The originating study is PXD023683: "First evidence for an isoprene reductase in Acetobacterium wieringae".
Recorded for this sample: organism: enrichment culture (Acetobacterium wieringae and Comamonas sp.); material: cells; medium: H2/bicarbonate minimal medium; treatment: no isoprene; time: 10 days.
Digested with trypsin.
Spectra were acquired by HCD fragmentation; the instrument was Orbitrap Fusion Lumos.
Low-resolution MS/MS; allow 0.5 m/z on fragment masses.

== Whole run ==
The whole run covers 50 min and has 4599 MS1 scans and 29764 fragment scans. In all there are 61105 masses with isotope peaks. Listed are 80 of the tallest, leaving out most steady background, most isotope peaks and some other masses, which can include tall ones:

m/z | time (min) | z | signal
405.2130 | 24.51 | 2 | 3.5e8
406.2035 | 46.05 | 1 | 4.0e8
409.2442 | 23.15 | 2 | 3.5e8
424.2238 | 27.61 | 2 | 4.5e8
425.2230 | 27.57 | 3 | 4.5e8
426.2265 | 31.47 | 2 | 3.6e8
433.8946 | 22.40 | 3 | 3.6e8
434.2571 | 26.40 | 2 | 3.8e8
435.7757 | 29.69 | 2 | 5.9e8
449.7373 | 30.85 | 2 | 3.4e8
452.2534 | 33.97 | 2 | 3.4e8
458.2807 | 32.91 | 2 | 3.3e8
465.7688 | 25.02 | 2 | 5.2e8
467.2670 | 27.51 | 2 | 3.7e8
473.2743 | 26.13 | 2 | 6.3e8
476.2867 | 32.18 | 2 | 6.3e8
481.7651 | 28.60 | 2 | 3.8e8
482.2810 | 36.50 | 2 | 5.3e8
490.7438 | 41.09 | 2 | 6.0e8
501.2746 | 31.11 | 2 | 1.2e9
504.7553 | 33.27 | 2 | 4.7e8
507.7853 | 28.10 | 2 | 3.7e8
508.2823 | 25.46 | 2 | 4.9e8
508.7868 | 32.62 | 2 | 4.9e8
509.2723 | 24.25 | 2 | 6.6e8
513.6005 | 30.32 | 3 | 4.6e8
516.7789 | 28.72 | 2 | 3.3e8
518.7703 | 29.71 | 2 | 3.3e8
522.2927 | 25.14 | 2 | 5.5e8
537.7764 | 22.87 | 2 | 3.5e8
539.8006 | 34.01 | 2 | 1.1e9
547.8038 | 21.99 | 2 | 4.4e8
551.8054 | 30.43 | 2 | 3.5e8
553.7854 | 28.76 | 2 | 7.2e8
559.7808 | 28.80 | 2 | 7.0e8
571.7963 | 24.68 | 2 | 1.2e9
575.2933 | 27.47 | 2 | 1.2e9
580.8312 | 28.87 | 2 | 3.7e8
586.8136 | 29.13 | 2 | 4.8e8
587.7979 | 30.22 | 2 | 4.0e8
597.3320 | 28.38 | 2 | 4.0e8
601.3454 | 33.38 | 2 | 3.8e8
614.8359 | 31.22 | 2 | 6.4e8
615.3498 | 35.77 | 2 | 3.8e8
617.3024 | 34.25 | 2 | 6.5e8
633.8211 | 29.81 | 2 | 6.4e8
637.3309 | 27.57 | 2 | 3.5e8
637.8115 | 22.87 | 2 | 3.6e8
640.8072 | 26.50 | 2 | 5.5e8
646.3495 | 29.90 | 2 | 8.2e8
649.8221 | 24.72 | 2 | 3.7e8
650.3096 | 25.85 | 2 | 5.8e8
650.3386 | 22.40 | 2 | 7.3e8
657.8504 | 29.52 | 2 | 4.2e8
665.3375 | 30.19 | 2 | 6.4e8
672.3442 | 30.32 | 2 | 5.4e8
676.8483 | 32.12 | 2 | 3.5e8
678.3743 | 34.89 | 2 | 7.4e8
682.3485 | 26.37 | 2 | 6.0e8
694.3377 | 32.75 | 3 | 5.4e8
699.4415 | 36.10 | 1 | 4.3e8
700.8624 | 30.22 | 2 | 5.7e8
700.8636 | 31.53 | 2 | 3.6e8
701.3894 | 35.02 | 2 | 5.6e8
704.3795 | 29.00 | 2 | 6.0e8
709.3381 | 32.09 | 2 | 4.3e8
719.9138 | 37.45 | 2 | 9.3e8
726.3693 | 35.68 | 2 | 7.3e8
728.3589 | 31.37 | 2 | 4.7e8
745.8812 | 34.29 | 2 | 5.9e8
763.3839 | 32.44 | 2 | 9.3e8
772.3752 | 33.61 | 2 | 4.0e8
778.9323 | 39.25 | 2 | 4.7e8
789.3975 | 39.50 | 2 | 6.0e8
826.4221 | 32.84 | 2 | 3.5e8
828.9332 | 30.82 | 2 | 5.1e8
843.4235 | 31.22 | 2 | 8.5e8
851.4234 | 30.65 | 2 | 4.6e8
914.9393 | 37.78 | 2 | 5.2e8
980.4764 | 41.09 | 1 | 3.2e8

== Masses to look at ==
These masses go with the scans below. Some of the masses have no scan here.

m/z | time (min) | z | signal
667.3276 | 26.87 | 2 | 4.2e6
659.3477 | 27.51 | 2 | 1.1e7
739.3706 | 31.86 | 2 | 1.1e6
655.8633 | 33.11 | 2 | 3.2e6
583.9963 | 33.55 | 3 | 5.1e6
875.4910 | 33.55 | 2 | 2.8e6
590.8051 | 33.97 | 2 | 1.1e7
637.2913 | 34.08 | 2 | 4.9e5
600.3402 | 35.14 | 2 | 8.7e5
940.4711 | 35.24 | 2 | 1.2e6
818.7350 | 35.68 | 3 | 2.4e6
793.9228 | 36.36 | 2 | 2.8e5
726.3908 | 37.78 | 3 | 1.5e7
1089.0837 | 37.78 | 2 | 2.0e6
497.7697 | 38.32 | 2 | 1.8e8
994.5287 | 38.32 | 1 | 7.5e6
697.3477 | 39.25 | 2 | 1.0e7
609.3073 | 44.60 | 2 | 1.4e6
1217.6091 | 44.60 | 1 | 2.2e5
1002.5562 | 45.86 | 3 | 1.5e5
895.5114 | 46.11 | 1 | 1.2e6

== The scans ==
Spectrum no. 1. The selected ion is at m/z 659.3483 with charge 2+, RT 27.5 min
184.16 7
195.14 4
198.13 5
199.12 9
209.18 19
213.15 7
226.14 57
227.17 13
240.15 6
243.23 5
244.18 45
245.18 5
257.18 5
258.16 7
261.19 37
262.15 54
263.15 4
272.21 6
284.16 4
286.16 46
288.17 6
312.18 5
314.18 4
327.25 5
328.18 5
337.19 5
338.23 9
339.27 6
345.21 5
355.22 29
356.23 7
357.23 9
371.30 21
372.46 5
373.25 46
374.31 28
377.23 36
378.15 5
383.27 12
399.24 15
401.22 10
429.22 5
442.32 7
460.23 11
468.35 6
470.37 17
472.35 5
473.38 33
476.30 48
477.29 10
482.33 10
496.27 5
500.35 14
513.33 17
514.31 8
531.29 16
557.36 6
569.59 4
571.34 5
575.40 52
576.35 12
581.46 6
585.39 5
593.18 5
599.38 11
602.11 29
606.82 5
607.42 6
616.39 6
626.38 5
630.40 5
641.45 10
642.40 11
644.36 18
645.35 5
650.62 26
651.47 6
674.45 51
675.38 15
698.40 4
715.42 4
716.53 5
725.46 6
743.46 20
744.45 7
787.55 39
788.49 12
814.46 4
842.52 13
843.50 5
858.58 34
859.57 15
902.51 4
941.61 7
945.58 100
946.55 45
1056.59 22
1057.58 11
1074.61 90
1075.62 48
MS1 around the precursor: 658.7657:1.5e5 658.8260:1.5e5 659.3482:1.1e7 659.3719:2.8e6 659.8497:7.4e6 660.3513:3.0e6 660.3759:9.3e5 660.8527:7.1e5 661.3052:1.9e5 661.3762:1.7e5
Identified fragments:
262.15 y2 +DK
377.23 y3 +D
476.30 y4 +V
575.40 y5 +V
674.45 y6 +V
787.55 y7 +I
858.58 y8 +A
945.58 y9 +S
473.38 y9++
1074.61 y10 +E
602.11 y11++ +K
244.18 b2 +DK
373.25 b3 +E
460.23 b4 +S
531.29 b5 +A
644.36 b6 +I
743.46 b7 +V
842.52 b8 +V
941.61 b9 +V
1056.59 b10 +D
557.36 y5-H2O
226.14 b2-H2O
355.22 b3-H2O
442.32 b4-H2O
513.33 b5-H2O
626.38 b6-H2O
725.46 b7-H2O
345.21 a3
616.39 a6
715.42 a7
650.62 parent-H2O++
378.15 y3 isotope
477.29 y4 isotope
576.35 y5 isotope
645.35 b6 isotope
675.38 y6 isotope
744.45 b7 isotope
788.49 y7 isotope
843.50 b8 isotope
859.57 y8 isotope
946.55 y9 isotope
1075.62 y10 isotope
Top hit: DKESAIVVVDDK [99%]

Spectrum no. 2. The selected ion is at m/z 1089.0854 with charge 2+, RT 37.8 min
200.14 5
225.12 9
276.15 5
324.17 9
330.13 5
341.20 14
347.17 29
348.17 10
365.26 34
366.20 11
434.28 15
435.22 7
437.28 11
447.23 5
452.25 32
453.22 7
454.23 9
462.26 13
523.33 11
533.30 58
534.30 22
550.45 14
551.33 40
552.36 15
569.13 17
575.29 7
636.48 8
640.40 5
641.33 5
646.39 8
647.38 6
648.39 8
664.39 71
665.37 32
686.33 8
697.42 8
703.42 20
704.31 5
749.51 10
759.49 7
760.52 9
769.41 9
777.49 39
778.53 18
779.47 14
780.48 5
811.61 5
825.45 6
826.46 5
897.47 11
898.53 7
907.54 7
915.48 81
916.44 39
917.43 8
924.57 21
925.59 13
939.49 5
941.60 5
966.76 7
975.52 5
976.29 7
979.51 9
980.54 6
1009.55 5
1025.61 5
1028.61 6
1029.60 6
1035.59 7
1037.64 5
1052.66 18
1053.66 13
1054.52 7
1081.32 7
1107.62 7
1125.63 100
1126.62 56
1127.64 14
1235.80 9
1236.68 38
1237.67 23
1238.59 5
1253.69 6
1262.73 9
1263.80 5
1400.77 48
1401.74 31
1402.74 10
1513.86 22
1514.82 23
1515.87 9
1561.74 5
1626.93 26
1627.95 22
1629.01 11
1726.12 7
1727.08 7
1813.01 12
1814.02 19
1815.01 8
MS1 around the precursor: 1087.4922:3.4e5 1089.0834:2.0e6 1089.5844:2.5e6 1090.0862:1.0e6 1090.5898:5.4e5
Identified fragments:
276.15 y2 +EK
462.26 y4 +DA
575.29 y5 +I
703.42 y6 +Q
915.48 y8 +PD
1028.61 y9 +L
1125.63 y10 +P
1253.69 y11 +Q
1400.77 y12 +F
1513.86 y13 +I
1626.93 y14 +L
1726.12 y15 +V
1813.01 y16 +S
975.52 y17++ +H
365.26 b3 +NIH
452.25 b4 +S
551.33 b5 +V
664.39 b6 +L
777.49 b7 +I
924.57 b8 +F
1052.66 b9 +Q
1262.73 b11 +PL
330.13 y3-NH3
686.33 y6-NH3
897.47 y8-H2O
1107.62 y10-H2O
1236.68 y11-NH3
434.28 b4-H2O
533.30 b5-H2O
646.39 b6-H2O
759.49 b7-H2O
760.52 b7-NH3
907.54 b8-NH3
1035.59 b9-NH3
1814.02 b16-NH3
200.14 a2
523.33 a5
636.48 a6
749.51 a7
347.17 y3 or b3-H2O
366.20 b3 isotope
453.22 b4 isotope
552.36 b5 isotope
665.37 b6 isotope
704.31 y6 isotope
778.53 b7 isotope
916.44 y8 isotope
925.59 b8 isotope
1053.66 b9 isotope
1126.62 y10 isotope
1237.67 y11-NH3 isotope
1263.80 b11 isotope
1401.74 y12 isotope
1514.82 y13 isotope
1627.95 y14 isotope
1727.08 y15 isotope
1815.01 b16-NH3 isotope
Top hit: NIHSVLIFQPLPDQIDAEK [99%]

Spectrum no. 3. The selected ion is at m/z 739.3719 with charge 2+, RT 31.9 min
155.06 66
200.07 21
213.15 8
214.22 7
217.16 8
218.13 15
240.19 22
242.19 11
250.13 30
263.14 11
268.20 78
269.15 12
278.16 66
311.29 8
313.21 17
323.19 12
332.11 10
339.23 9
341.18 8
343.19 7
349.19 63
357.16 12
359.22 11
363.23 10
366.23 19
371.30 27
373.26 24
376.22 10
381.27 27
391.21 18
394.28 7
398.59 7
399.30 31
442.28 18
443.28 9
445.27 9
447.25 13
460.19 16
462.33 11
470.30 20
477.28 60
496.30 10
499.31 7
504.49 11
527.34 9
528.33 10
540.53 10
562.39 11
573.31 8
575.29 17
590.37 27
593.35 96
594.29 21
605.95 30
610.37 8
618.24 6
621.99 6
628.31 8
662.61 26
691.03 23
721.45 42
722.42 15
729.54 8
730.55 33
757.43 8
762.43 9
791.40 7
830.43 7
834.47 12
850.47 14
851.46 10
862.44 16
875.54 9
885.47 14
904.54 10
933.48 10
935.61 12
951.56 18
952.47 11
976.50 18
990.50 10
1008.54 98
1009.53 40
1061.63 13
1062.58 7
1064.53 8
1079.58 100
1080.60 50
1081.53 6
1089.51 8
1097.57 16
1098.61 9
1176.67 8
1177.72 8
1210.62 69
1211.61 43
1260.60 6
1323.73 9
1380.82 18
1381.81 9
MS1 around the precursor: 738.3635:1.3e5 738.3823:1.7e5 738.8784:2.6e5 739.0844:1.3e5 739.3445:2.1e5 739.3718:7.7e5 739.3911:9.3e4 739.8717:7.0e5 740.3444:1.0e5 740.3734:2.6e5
Identified fragments:
218.13 y2 +AK
496.30 y4 +DY
593.35 y5 +P
721.45 y6 +K
850.47 y7 +E
951.56 y8 +T
1008.54 y9 +G
1079.58 y10 +A
1210.62 y11 +M
605.95 y11++
1323.73 y12 +I
662.61 y12++
1380.82 y13 +G
691.03 y13++
155.06 b2 +PG
268.20 b3 +I
399.30 b4 +M
470.30 b5 +A
527.34 b6 +G
628.31 b7 +T
757.43 b8 +E
885.47 b9 +K
1097.57 b11 +PD
1260.60 b12 +Y
363.23 y3-H2O
575.29 y5-H2O
933.48 y8-H2O
990.50 y9-H2O
250.13 b3-H2O
610.37 b7-H2O
240.19 a3
371.30 a4
442.28 a5
499.31 a6
381.27 y3 or b4-H2O
540.53 y10++ or b11-H2O++
730.55 parent-H2O++
594.29 y5 isotope
722.42 y6 isotope
952.47 y8 isotope
1009.53 y9 isotope
1080.60 y10 isotope
1098.61 b11 isotope
1211.61 y11 isotope
1381.81 y13 isotope
Top hit: PGIMAGTEKPDYAK [99%]

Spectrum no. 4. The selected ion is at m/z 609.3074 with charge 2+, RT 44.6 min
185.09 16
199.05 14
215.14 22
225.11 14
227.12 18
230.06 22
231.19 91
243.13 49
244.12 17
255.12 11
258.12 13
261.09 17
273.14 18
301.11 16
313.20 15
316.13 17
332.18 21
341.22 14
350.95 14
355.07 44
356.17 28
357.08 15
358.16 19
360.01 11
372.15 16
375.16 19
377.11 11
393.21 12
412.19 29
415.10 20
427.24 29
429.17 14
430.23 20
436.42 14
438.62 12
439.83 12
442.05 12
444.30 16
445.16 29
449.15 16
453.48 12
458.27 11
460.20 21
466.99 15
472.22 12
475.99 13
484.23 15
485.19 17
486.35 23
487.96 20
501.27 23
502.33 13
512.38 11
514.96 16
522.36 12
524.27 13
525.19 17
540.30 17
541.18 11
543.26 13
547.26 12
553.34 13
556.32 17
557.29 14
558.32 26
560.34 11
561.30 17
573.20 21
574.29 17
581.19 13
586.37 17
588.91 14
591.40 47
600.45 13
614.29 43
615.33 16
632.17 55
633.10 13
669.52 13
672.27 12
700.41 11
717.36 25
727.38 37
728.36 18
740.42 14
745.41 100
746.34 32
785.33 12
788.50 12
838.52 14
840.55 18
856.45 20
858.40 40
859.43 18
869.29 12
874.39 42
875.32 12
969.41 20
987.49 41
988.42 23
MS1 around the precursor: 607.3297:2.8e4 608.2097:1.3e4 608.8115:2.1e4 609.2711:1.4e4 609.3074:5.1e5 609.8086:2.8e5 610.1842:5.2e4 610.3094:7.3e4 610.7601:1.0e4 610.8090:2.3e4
Identified fragments:
231.19 y2 +LV
586.37 y5 +IIE
788.50 y7 +MA
230.06 b3 +GDG
301.11 b4 +A
430.23 b5 +E
632.17 b7 +MA
745.41 b8 +I
858.40 b9 +I
987.49 b10 +E
412.19 b5-H2O
614.29 b7-H2O
727.38 b8-H2O
969.41 b10-H2O
273.14 a4
600.45 parent-H2O++
615.33 b7-H2O isotope
633.10 b7 isotope
728.36 b8-H2O isotope
746.34 b8 isotope
859.43 b9 isotope
988.42 b10 isotope
Top hit: GDGAEMAIIELV [99%]

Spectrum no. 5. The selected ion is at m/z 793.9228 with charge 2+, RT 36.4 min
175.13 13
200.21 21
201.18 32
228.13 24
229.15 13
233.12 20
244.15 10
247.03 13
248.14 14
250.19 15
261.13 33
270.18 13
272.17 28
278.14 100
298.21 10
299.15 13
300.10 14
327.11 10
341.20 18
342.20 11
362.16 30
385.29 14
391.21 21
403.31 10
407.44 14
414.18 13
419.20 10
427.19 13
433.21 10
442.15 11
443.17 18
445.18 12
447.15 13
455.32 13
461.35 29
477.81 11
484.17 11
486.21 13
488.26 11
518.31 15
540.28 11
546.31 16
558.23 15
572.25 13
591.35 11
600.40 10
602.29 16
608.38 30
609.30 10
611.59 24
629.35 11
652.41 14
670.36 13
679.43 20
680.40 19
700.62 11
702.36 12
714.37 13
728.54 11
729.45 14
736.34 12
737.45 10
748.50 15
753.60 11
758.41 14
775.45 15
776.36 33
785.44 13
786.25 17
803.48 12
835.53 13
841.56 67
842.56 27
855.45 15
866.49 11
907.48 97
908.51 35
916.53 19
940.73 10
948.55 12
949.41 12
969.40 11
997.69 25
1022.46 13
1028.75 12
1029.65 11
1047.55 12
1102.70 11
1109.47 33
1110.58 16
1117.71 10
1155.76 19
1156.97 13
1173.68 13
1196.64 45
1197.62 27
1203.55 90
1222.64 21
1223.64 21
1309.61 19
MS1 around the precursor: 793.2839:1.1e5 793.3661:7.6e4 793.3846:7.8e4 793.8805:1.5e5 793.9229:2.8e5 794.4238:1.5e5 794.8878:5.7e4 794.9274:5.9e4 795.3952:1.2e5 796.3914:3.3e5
Identified fragments: none
Top hit: none found

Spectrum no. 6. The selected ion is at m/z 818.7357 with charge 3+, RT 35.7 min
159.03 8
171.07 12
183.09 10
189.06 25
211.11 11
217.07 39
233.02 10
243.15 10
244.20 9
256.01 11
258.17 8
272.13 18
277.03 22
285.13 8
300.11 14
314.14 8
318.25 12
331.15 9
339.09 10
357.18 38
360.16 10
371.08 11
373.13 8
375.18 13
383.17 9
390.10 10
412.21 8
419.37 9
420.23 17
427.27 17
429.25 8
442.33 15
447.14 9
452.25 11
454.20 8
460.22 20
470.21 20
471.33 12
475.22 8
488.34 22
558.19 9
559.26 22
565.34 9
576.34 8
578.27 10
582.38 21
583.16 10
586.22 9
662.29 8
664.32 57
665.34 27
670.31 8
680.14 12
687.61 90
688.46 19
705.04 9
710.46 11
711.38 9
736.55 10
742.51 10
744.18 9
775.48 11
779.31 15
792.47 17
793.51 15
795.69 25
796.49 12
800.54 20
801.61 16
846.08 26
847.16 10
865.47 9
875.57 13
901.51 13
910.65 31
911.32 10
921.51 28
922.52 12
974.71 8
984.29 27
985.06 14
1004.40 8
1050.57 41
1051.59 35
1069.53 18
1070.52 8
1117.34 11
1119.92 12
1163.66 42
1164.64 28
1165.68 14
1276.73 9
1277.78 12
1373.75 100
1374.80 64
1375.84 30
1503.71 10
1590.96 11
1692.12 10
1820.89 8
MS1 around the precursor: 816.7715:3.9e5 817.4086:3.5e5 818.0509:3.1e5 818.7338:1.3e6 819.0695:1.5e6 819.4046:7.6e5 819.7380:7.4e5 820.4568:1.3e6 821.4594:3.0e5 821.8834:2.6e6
Identified fragments:
420.23 y4
664.32 y6 +PF
792.47 y7 +K
921.51 y8 +E
1050.57 y9 +E
1163.66 y10 +I
582.38 y10++
1276.73 y11 +I
1373.75 y12 +P
687.61 y12++
795.69 y14++ +SE
846.08 y15++ +T
910.65 y16++ +E
984.29 y17++ +F
1069.53 y19++ +GL
1119.92 y20++ +T
217.07 b2 +SE
318.25 b3 +T
375.18 b4 +G
488.34 b5 +L
865.47 b8 +FET
258.17 y2-H2O
775.48 y7-NH3
300.11 b3-H2O
357.18 b4-H2O
470.21 b5-H2O
189.06 a2
665.34 y6 isotope
922.52 y8 isotope
1164.64 y10 isotope
1374.80 y12 isotope
Top hit: SETGLFETSEPIIEEKPFGSEK [99%]

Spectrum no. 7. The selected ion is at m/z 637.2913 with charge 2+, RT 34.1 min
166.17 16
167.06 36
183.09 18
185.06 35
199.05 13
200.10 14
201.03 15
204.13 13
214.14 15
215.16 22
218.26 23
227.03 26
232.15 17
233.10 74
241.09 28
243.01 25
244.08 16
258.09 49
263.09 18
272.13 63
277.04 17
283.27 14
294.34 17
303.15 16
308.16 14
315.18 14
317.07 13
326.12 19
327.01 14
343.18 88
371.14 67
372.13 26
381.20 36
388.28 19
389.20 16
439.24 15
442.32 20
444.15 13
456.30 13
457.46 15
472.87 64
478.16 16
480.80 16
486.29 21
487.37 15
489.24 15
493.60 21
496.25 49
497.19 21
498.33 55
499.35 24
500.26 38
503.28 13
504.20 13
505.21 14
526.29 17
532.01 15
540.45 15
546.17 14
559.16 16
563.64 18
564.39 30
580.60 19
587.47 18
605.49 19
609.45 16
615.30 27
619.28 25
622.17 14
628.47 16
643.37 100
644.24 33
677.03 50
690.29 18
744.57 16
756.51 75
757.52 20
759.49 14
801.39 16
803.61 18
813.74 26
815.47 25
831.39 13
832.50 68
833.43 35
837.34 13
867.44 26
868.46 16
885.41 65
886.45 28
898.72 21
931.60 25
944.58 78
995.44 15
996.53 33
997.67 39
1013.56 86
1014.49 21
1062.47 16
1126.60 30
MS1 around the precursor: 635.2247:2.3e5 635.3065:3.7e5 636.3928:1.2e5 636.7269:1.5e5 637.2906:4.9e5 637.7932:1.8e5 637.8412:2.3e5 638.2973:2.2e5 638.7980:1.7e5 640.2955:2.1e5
Identified fragments:
218.26 y2 +AK
381.20 y3 +Y
496.25 y4 +D
643.37 y5 +F
756.51 y6 +I
885.41 y7 +E
1013.56 y8 +Q
389.20 b3 +EMQ
867.44 y7-H2O
371.14 b3-H2O
500.26 b4-H2O
233.10 a2
628.47 parent-H2O++
497.19 y4 isotope
644.24 y5 isotope
757.52 y6 isotope
886.45 y7 isotope
1014.49 y8 isotope
Top hit: EMQEIFDYAK [99%]

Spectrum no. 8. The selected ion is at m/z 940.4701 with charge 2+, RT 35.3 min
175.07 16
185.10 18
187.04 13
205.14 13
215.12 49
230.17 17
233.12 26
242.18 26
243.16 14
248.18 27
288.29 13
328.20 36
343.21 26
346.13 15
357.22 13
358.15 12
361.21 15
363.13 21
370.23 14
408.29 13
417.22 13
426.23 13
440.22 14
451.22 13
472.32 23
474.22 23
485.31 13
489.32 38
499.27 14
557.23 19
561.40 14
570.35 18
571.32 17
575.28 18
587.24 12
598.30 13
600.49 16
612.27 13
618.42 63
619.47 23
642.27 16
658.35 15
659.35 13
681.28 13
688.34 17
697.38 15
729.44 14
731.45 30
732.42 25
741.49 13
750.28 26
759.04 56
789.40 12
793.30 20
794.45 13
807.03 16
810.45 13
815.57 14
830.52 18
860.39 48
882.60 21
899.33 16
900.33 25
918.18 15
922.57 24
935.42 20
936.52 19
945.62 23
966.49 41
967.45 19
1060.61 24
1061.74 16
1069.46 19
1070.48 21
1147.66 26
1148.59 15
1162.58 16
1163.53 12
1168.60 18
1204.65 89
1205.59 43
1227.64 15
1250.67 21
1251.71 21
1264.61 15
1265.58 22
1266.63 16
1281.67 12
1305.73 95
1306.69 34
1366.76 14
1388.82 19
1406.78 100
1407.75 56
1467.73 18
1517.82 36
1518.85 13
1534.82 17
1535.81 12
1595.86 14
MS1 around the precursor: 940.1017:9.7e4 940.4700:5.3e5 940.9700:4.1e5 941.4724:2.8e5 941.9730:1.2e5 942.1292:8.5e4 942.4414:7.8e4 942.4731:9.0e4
Identified fragments:
248.18 y2 +TK
361.21 y3 +I
489.32 y4 +Q
618.42 y5 +E
731.45 y6 +I
830.52 y7 +V
945.62 y8 +D
1060.61 y9 +D
1147.66 y10 +S
1204.65 y11 +G
1305.73 y12 +T
1406.78 y13 +T
1534.82 y14 +Q
233.12 b2 +MT
346.13 b3 +I
474.22 b4 +Q
575.28 b5 +T
935.42 b9
230.17 y2-H2O
472.32 y4-NH3
1517.82 y14-NH3
759.04 y14-H2O++
215.12 b2-H2O
328.20 b3-H2O
557.23 b5-H2O
658.35 b6-H2O
205.14 a2
619.47 y5 isotope
1061.74 y9 isotope
1148.59 y10 isotope
1205.59 y11 isotope
1306.69 y12 isotope
1407.75 y13 isotope
1518.85 y14-NH3 isotope
1535.81 y14 isotope
Top hit: MTIQTTGSDDVIEQITK [99%]

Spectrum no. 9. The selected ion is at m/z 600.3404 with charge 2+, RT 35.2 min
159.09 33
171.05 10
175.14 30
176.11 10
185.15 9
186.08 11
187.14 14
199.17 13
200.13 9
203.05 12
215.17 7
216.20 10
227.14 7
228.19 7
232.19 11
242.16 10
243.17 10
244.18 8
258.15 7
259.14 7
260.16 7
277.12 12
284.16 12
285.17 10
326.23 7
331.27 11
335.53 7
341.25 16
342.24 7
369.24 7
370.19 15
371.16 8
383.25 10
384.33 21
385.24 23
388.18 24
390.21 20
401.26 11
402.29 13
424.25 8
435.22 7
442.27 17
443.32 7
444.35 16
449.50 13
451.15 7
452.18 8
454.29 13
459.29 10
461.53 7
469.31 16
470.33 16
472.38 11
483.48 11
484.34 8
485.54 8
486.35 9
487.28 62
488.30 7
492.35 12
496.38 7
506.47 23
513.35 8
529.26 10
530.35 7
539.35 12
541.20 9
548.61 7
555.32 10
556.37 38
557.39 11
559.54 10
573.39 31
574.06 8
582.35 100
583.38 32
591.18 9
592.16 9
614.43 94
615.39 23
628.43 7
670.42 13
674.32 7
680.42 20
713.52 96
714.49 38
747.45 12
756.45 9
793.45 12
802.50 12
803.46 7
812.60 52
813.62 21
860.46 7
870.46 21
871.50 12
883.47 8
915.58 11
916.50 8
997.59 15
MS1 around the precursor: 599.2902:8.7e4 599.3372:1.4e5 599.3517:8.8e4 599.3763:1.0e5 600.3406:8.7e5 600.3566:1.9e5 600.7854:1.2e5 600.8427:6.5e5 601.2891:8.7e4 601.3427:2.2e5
Identified fragments:
232.19 y2 +GR
331.27 y3 +V
444.35 y4 +L
557.39 y5 +L
614.43 y6 +G
713.52 y7 +V
812.60 y8 +V
997.59 y10 +GQ
203.05 b2 +SN[+0.9840]
260.16 b3 +G
388.18 b4 +Q
487.28 b5 +V
756.45 b8 +VGL
215.17 y2-NH3
185.15 b2-H2O
186.08 b2-NH3
242.16 b3-H2O
370.19 b4-H2O
469.31 b5-H2O
470.33 b5-NH3
459.29 a5
175.14 y1 or a2
488.30 b5 isotope
615.39 y6 isotope
714.49 y7 isotope
813.62 y8 isotope
Top hit: SN[+0.9840]GQVVGLLVGR [90%]

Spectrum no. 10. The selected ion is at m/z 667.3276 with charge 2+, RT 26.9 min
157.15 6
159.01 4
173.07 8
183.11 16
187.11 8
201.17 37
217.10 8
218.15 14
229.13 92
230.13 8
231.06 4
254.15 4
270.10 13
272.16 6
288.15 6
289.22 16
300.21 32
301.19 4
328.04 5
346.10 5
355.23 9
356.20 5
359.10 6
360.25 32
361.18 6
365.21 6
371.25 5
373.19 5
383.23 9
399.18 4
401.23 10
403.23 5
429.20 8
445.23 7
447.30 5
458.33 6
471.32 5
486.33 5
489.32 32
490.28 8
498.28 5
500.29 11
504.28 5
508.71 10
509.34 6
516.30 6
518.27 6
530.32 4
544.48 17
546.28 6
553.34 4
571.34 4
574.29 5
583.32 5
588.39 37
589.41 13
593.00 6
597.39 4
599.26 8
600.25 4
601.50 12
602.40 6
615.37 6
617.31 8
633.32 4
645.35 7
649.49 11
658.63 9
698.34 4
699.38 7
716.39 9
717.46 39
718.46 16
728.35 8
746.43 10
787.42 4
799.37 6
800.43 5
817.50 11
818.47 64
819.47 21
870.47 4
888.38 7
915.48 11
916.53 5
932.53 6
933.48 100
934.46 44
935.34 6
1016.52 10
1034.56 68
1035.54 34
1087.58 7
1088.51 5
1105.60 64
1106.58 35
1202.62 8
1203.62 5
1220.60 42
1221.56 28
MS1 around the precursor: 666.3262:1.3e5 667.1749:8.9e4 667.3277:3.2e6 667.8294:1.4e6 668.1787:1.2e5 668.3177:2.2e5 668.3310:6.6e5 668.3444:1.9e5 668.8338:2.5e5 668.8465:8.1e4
Identified fragments:
218.15 y2 +AK
289.22 y3 +A
360.25 y4 +A
489.32 y5 +E
588.39 y6 +V
717.46 y7 +E
818.47 y8 +T
933.48 y9 +D
1034.56 y10 +T
1105.60 y11 +A
553.34 y11++
1220.60 y12 +D
229.13 b2 +LD
300.21 b3 +A
401.23 b4 +T
516.30 b5 +D
617.31 b6 +T
746.43 b7 +E
471.32 y5-H2O
571.34 y6-NH3
699.38 y7-H2O
915.48 y9-H2O
1016.52 y10-H2O
1087.58 y11-H2O
544.48 y11-H2O++
1202.62 y12-H2O
383.23 b4-H2O
498.28 b5-H2O
599.26 b6-H2O
728.35 b7-H2O
201.17 a2
373.19 a4
658.63 parent-H2O++
361.18 y4 isotope
490.28 y5 isotope
589.41 y6 isotope
600.25 b6-H2O isotope
718.46 y7 isotope
819.47 y8 isotope
934.46 y9 isotope
1035.54 y10 isotope
1106.58 y11 isotope
1221.56 y12 isotope
Top hit: LDATDTEVEAAAK [99%]

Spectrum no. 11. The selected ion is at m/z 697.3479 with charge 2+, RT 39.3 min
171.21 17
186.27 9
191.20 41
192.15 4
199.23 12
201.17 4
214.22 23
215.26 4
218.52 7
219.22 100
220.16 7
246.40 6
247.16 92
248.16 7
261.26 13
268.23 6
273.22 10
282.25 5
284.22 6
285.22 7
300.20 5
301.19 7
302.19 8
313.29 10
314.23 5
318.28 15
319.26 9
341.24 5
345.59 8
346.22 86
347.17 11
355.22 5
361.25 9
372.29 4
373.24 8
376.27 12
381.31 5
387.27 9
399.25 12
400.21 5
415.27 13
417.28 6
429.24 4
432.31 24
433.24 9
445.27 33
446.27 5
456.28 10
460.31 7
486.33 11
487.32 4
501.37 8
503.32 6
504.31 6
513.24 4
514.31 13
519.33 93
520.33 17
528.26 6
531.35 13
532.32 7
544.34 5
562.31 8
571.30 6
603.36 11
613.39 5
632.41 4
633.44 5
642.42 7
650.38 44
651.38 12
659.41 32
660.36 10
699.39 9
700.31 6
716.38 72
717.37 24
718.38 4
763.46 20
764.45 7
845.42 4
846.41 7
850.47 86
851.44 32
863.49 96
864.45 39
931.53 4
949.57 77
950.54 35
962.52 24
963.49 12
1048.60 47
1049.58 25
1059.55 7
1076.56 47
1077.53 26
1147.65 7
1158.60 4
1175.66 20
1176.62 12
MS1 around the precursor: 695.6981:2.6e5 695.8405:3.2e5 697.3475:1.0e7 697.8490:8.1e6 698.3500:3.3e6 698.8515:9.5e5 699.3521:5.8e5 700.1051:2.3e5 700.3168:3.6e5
Identified fragments:
261.26 y2 +NK
376.27 y3 +D
562.31 y4 +W
659.41 y5 +P
716.38 y6 +G
863.49 y7 +F
962.52 y8 +V
1076.56 y9 +N
1175.66 y10 +V
219.22 b2 +AF
318.28 b3 +V
432.31 b4 +N
531.35 b5 +V
544.34 y4-H2O
642.42 y5-NH3
699.39 y6-NH3
845.42 y7-H2O
846.41 y7-NH3
1059.55 y9-NH3
1158.60 y10-NH3
201.17 b2-H2O
300.20 b3-H2O
415.27 b4-NH3
514.31 b5-NH3
191.20 a2
503.32 a5
433.24 b4 isotope
660.36 y5 isotope
717.37 y6 isotope
864.45 y7 isotope
963.49 y8 isotope
1077.53 y9 isotope
1176.62 y10 isotope
Top hit: AFVNVFGPWDNK [99%]

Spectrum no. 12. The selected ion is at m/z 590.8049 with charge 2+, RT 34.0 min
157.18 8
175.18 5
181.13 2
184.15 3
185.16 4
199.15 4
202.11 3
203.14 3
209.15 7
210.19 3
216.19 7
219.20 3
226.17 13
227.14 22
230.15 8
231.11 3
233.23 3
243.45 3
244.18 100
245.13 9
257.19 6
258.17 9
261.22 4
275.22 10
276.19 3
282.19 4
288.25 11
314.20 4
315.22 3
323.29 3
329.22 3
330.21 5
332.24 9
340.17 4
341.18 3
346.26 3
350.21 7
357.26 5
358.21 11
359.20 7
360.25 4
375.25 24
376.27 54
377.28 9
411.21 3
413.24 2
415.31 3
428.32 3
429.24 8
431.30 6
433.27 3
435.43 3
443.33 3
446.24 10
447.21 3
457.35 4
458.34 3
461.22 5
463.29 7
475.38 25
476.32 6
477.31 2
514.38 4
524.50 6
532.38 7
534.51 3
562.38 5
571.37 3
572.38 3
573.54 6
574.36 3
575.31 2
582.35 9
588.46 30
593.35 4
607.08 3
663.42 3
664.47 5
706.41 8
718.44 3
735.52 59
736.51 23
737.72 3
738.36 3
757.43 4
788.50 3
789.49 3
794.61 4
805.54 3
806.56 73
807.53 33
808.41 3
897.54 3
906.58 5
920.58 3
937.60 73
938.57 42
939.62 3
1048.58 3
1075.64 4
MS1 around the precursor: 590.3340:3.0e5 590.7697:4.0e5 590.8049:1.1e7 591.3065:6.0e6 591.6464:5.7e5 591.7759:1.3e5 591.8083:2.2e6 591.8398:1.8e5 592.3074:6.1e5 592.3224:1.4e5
Identified fragments:
275.22 y2 +QK
376.27 y3 +T
475.38 y4 +V
588.46 y5 +L
735.52 y6 +F
806.56 y7 +A
937.60 y8 +M
244.18 b2 +DQ
375.25 b3 +M
446.24 b4 +A
593.35 b5 +F
706.41 b6 +L
805.54 b7 +V
906.58 b8 +T
258.17 y2-NH3
457.35 y4-H2O
718.44 y6-NH3
789.49 y7-NH3
920.58 y8-NH3
1048.58 y9-NH3
226.17 b2-H2O
227.14 b2-NH3
357.26 b3-H2O
358.21 b3-NH3
428.32 b4-H2O
429.24 b4-NH3
216.19 a2
377.28 y3 isotope
447.21 b4 isotope
476.32 y4 isotope
736.51 y6 isotope
807.53 y7 isotope
938.57 y8 isotope
Top hit: DQMAFLVTQK [99%]

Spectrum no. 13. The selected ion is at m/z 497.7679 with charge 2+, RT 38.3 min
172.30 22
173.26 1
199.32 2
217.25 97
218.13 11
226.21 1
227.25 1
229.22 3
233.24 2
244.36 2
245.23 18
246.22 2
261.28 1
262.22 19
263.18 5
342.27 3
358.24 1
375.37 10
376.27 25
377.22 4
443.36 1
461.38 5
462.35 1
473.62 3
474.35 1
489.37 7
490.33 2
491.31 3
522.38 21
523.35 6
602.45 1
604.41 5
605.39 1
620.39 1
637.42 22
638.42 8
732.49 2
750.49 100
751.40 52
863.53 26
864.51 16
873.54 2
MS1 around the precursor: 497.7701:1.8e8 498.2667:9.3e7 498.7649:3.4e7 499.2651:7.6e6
Identified fragments:
262.22 y2 +DK
375.37 y3 +I
522.38 y4 +F
637.42 y5 +D
750.49 y6 +L
863.53 y7 +I
245.23 b2 +MI
244.36 y2-H2O
732.49 y6-H2O
227.25 b2-H2O
217.25 a2
523.35 y4 isotope
638.42 y5 isotope
751.40 y6 isotope
864.51 y7 isotope
Top hit: MILDFIDK [99%]

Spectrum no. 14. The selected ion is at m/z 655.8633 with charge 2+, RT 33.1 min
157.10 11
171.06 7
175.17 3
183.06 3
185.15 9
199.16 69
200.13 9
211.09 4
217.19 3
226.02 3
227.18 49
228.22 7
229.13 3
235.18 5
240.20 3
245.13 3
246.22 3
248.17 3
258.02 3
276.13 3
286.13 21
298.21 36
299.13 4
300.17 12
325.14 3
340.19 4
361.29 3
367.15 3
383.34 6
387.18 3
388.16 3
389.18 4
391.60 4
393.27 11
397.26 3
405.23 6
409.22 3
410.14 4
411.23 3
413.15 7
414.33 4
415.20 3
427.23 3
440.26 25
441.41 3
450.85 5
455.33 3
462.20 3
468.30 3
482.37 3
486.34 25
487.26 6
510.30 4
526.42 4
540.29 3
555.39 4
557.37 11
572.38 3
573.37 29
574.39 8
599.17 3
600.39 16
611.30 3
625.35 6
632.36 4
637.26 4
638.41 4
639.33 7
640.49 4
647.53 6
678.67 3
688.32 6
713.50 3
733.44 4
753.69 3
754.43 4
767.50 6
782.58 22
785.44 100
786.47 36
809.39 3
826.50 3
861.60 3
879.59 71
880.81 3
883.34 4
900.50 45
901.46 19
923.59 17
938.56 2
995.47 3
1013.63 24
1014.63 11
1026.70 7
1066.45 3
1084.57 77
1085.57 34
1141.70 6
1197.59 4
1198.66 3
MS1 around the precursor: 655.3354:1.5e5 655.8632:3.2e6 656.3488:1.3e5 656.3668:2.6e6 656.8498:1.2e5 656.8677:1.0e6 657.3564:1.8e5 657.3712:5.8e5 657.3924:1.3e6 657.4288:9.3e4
Identified fragments:
276.13 y2 +EK
389.18 y3 +I
486.34 y4 +P
573.37 y5 +S
688.32 y6 +D
785.44 y7 +P
900.50 y8 +D
1013.63 y9 +I
1084.57 y10 +A
1197.59 y11 +I
227.18 b2 +II
298.21 b3 +A
526.42 b5 +ID
468.30 y4-H2O
555.39 y5-H2O
767.50 y7-H2O
199.16 a2
383.34 a4
393.27 b4-H2O or y7++
487.26 y4 isotope
574.39 y5 isotope
786.47 y7 isotope
901.46 y8 isotope
1014.63 y9 isotope
1085.57 y10 isotope
1198.66 y11 isotope
Top hit: IIAIDPDSPIEK [99%]

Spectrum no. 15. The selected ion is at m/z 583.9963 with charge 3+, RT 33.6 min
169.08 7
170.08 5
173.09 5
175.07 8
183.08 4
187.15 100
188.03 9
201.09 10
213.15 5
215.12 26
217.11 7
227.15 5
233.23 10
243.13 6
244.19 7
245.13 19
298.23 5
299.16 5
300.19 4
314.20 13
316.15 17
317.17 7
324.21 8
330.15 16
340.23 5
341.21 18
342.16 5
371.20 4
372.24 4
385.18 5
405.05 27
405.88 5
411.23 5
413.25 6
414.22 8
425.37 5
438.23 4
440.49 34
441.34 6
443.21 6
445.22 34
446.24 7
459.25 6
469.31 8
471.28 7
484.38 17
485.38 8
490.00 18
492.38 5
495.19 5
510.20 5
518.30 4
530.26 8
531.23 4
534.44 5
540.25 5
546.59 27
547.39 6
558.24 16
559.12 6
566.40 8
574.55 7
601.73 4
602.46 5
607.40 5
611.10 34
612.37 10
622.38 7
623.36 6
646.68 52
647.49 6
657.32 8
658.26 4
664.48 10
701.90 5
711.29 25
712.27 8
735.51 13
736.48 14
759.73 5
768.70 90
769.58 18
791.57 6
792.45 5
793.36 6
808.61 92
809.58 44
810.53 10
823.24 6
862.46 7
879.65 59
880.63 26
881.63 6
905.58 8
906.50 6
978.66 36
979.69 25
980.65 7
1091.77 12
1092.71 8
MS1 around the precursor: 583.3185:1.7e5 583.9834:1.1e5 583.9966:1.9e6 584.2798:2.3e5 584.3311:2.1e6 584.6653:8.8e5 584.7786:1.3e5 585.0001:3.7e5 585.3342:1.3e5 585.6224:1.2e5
Identified fragments:
175.07 y1 +R
484.38 y4 +PVI
612.37 y5 +K
808.61 y7 +PV
405.05 y7++
879.65 y8 +A
440.49 y8++
978.66 y9 +V
490.00 y9++
1091.77 y10 +I
546.59 y10++
611.10 y11++ +E
646.68 y12++ +A
711.29 y13++ +E
768.70 y14++ +D
215.12 b2 +DV
330.15 b3 +D
459.25 b4 +E
530.26 b5 +A
791.57 y7-NH3
187.15 a2
809.58 y7 isotope
880.63 y8 isotope
979.69 y9 isotope
1092.71 y10 isotope
Top hit: DVDEAEIVAPVKPVIR [99%]

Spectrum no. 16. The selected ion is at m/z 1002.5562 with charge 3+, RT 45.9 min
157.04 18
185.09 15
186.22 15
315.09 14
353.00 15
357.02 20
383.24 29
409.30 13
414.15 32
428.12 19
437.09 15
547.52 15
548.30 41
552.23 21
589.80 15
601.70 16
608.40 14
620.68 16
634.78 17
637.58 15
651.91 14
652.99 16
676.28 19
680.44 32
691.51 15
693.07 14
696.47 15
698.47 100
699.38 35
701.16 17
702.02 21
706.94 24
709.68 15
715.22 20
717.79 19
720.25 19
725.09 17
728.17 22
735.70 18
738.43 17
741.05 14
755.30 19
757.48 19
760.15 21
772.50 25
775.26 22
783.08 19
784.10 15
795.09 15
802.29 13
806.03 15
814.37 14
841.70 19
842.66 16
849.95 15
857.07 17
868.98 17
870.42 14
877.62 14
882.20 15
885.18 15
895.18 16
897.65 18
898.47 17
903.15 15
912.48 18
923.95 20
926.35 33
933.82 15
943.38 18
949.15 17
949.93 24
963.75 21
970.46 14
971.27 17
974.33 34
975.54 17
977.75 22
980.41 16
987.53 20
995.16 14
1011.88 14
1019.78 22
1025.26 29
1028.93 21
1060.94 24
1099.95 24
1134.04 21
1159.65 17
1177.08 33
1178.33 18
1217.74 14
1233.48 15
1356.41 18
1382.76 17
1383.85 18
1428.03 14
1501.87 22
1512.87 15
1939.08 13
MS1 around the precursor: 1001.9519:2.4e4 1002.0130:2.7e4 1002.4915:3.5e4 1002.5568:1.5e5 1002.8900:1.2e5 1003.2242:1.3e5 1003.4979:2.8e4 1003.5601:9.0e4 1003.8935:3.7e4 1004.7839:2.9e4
Identified fragments:
698.47 y7
912.48 y9 +TL
1382.76 y14
1939.08 y19
970.46 y19++
1019.78 y20++ +V
1177.08 y23++ +SQV
1233.48 y24++ +L
185.09 b2 +AL
926.35 b18++
157.04 a2
680.44 y7-H2O or y20+++
699.38 y7 isotope
1383.85 y14 isotope
Top hit: ALLDQLSQVVADQLENGGEITLPGVGKLK [90%]

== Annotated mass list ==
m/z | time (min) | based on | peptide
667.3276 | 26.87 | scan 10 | LDATDTEVEAAAK
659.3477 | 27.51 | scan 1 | DKESAIVVVDDK
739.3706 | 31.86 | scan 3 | PGIMAGTEKPDYAK
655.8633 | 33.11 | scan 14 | IIAIDPDSPIEK
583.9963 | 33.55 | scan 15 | DVDEAEIVAPVKPVIR
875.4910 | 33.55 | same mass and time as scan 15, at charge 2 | DVDEAEIVAPVKPVIR
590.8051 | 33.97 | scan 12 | DQMAFLVTQK
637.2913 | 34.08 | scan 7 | EMQEIFDYAK
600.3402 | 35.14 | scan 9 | SN[+0.9840]GQVVGLLVGR
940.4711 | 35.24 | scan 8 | MTIQTTGSDDVIEQITK
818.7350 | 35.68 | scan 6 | SETGLFETSEPIIEEKPFGSEK
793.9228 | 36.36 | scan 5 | not assigned
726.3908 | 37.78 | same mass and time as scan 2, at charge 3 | NIHSVLIFQPLPDQIDAEK
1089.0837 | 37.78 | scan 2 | NIHSVLIFQPLPDQIDAEK
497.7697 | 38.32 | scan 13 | MILDFIDK
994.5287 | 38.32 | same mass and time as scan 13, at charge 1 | MILDFIDK
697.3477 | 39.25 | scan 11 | AFVNVFGPWDNK
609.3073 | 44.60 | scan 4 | GDGAEMAIIELV
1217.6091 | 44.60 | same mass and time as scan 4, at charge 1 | GDGAEMAIIELV
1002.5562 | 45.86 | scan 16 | ALLDQLSQVVADQLENGGEITLPGVGKLK
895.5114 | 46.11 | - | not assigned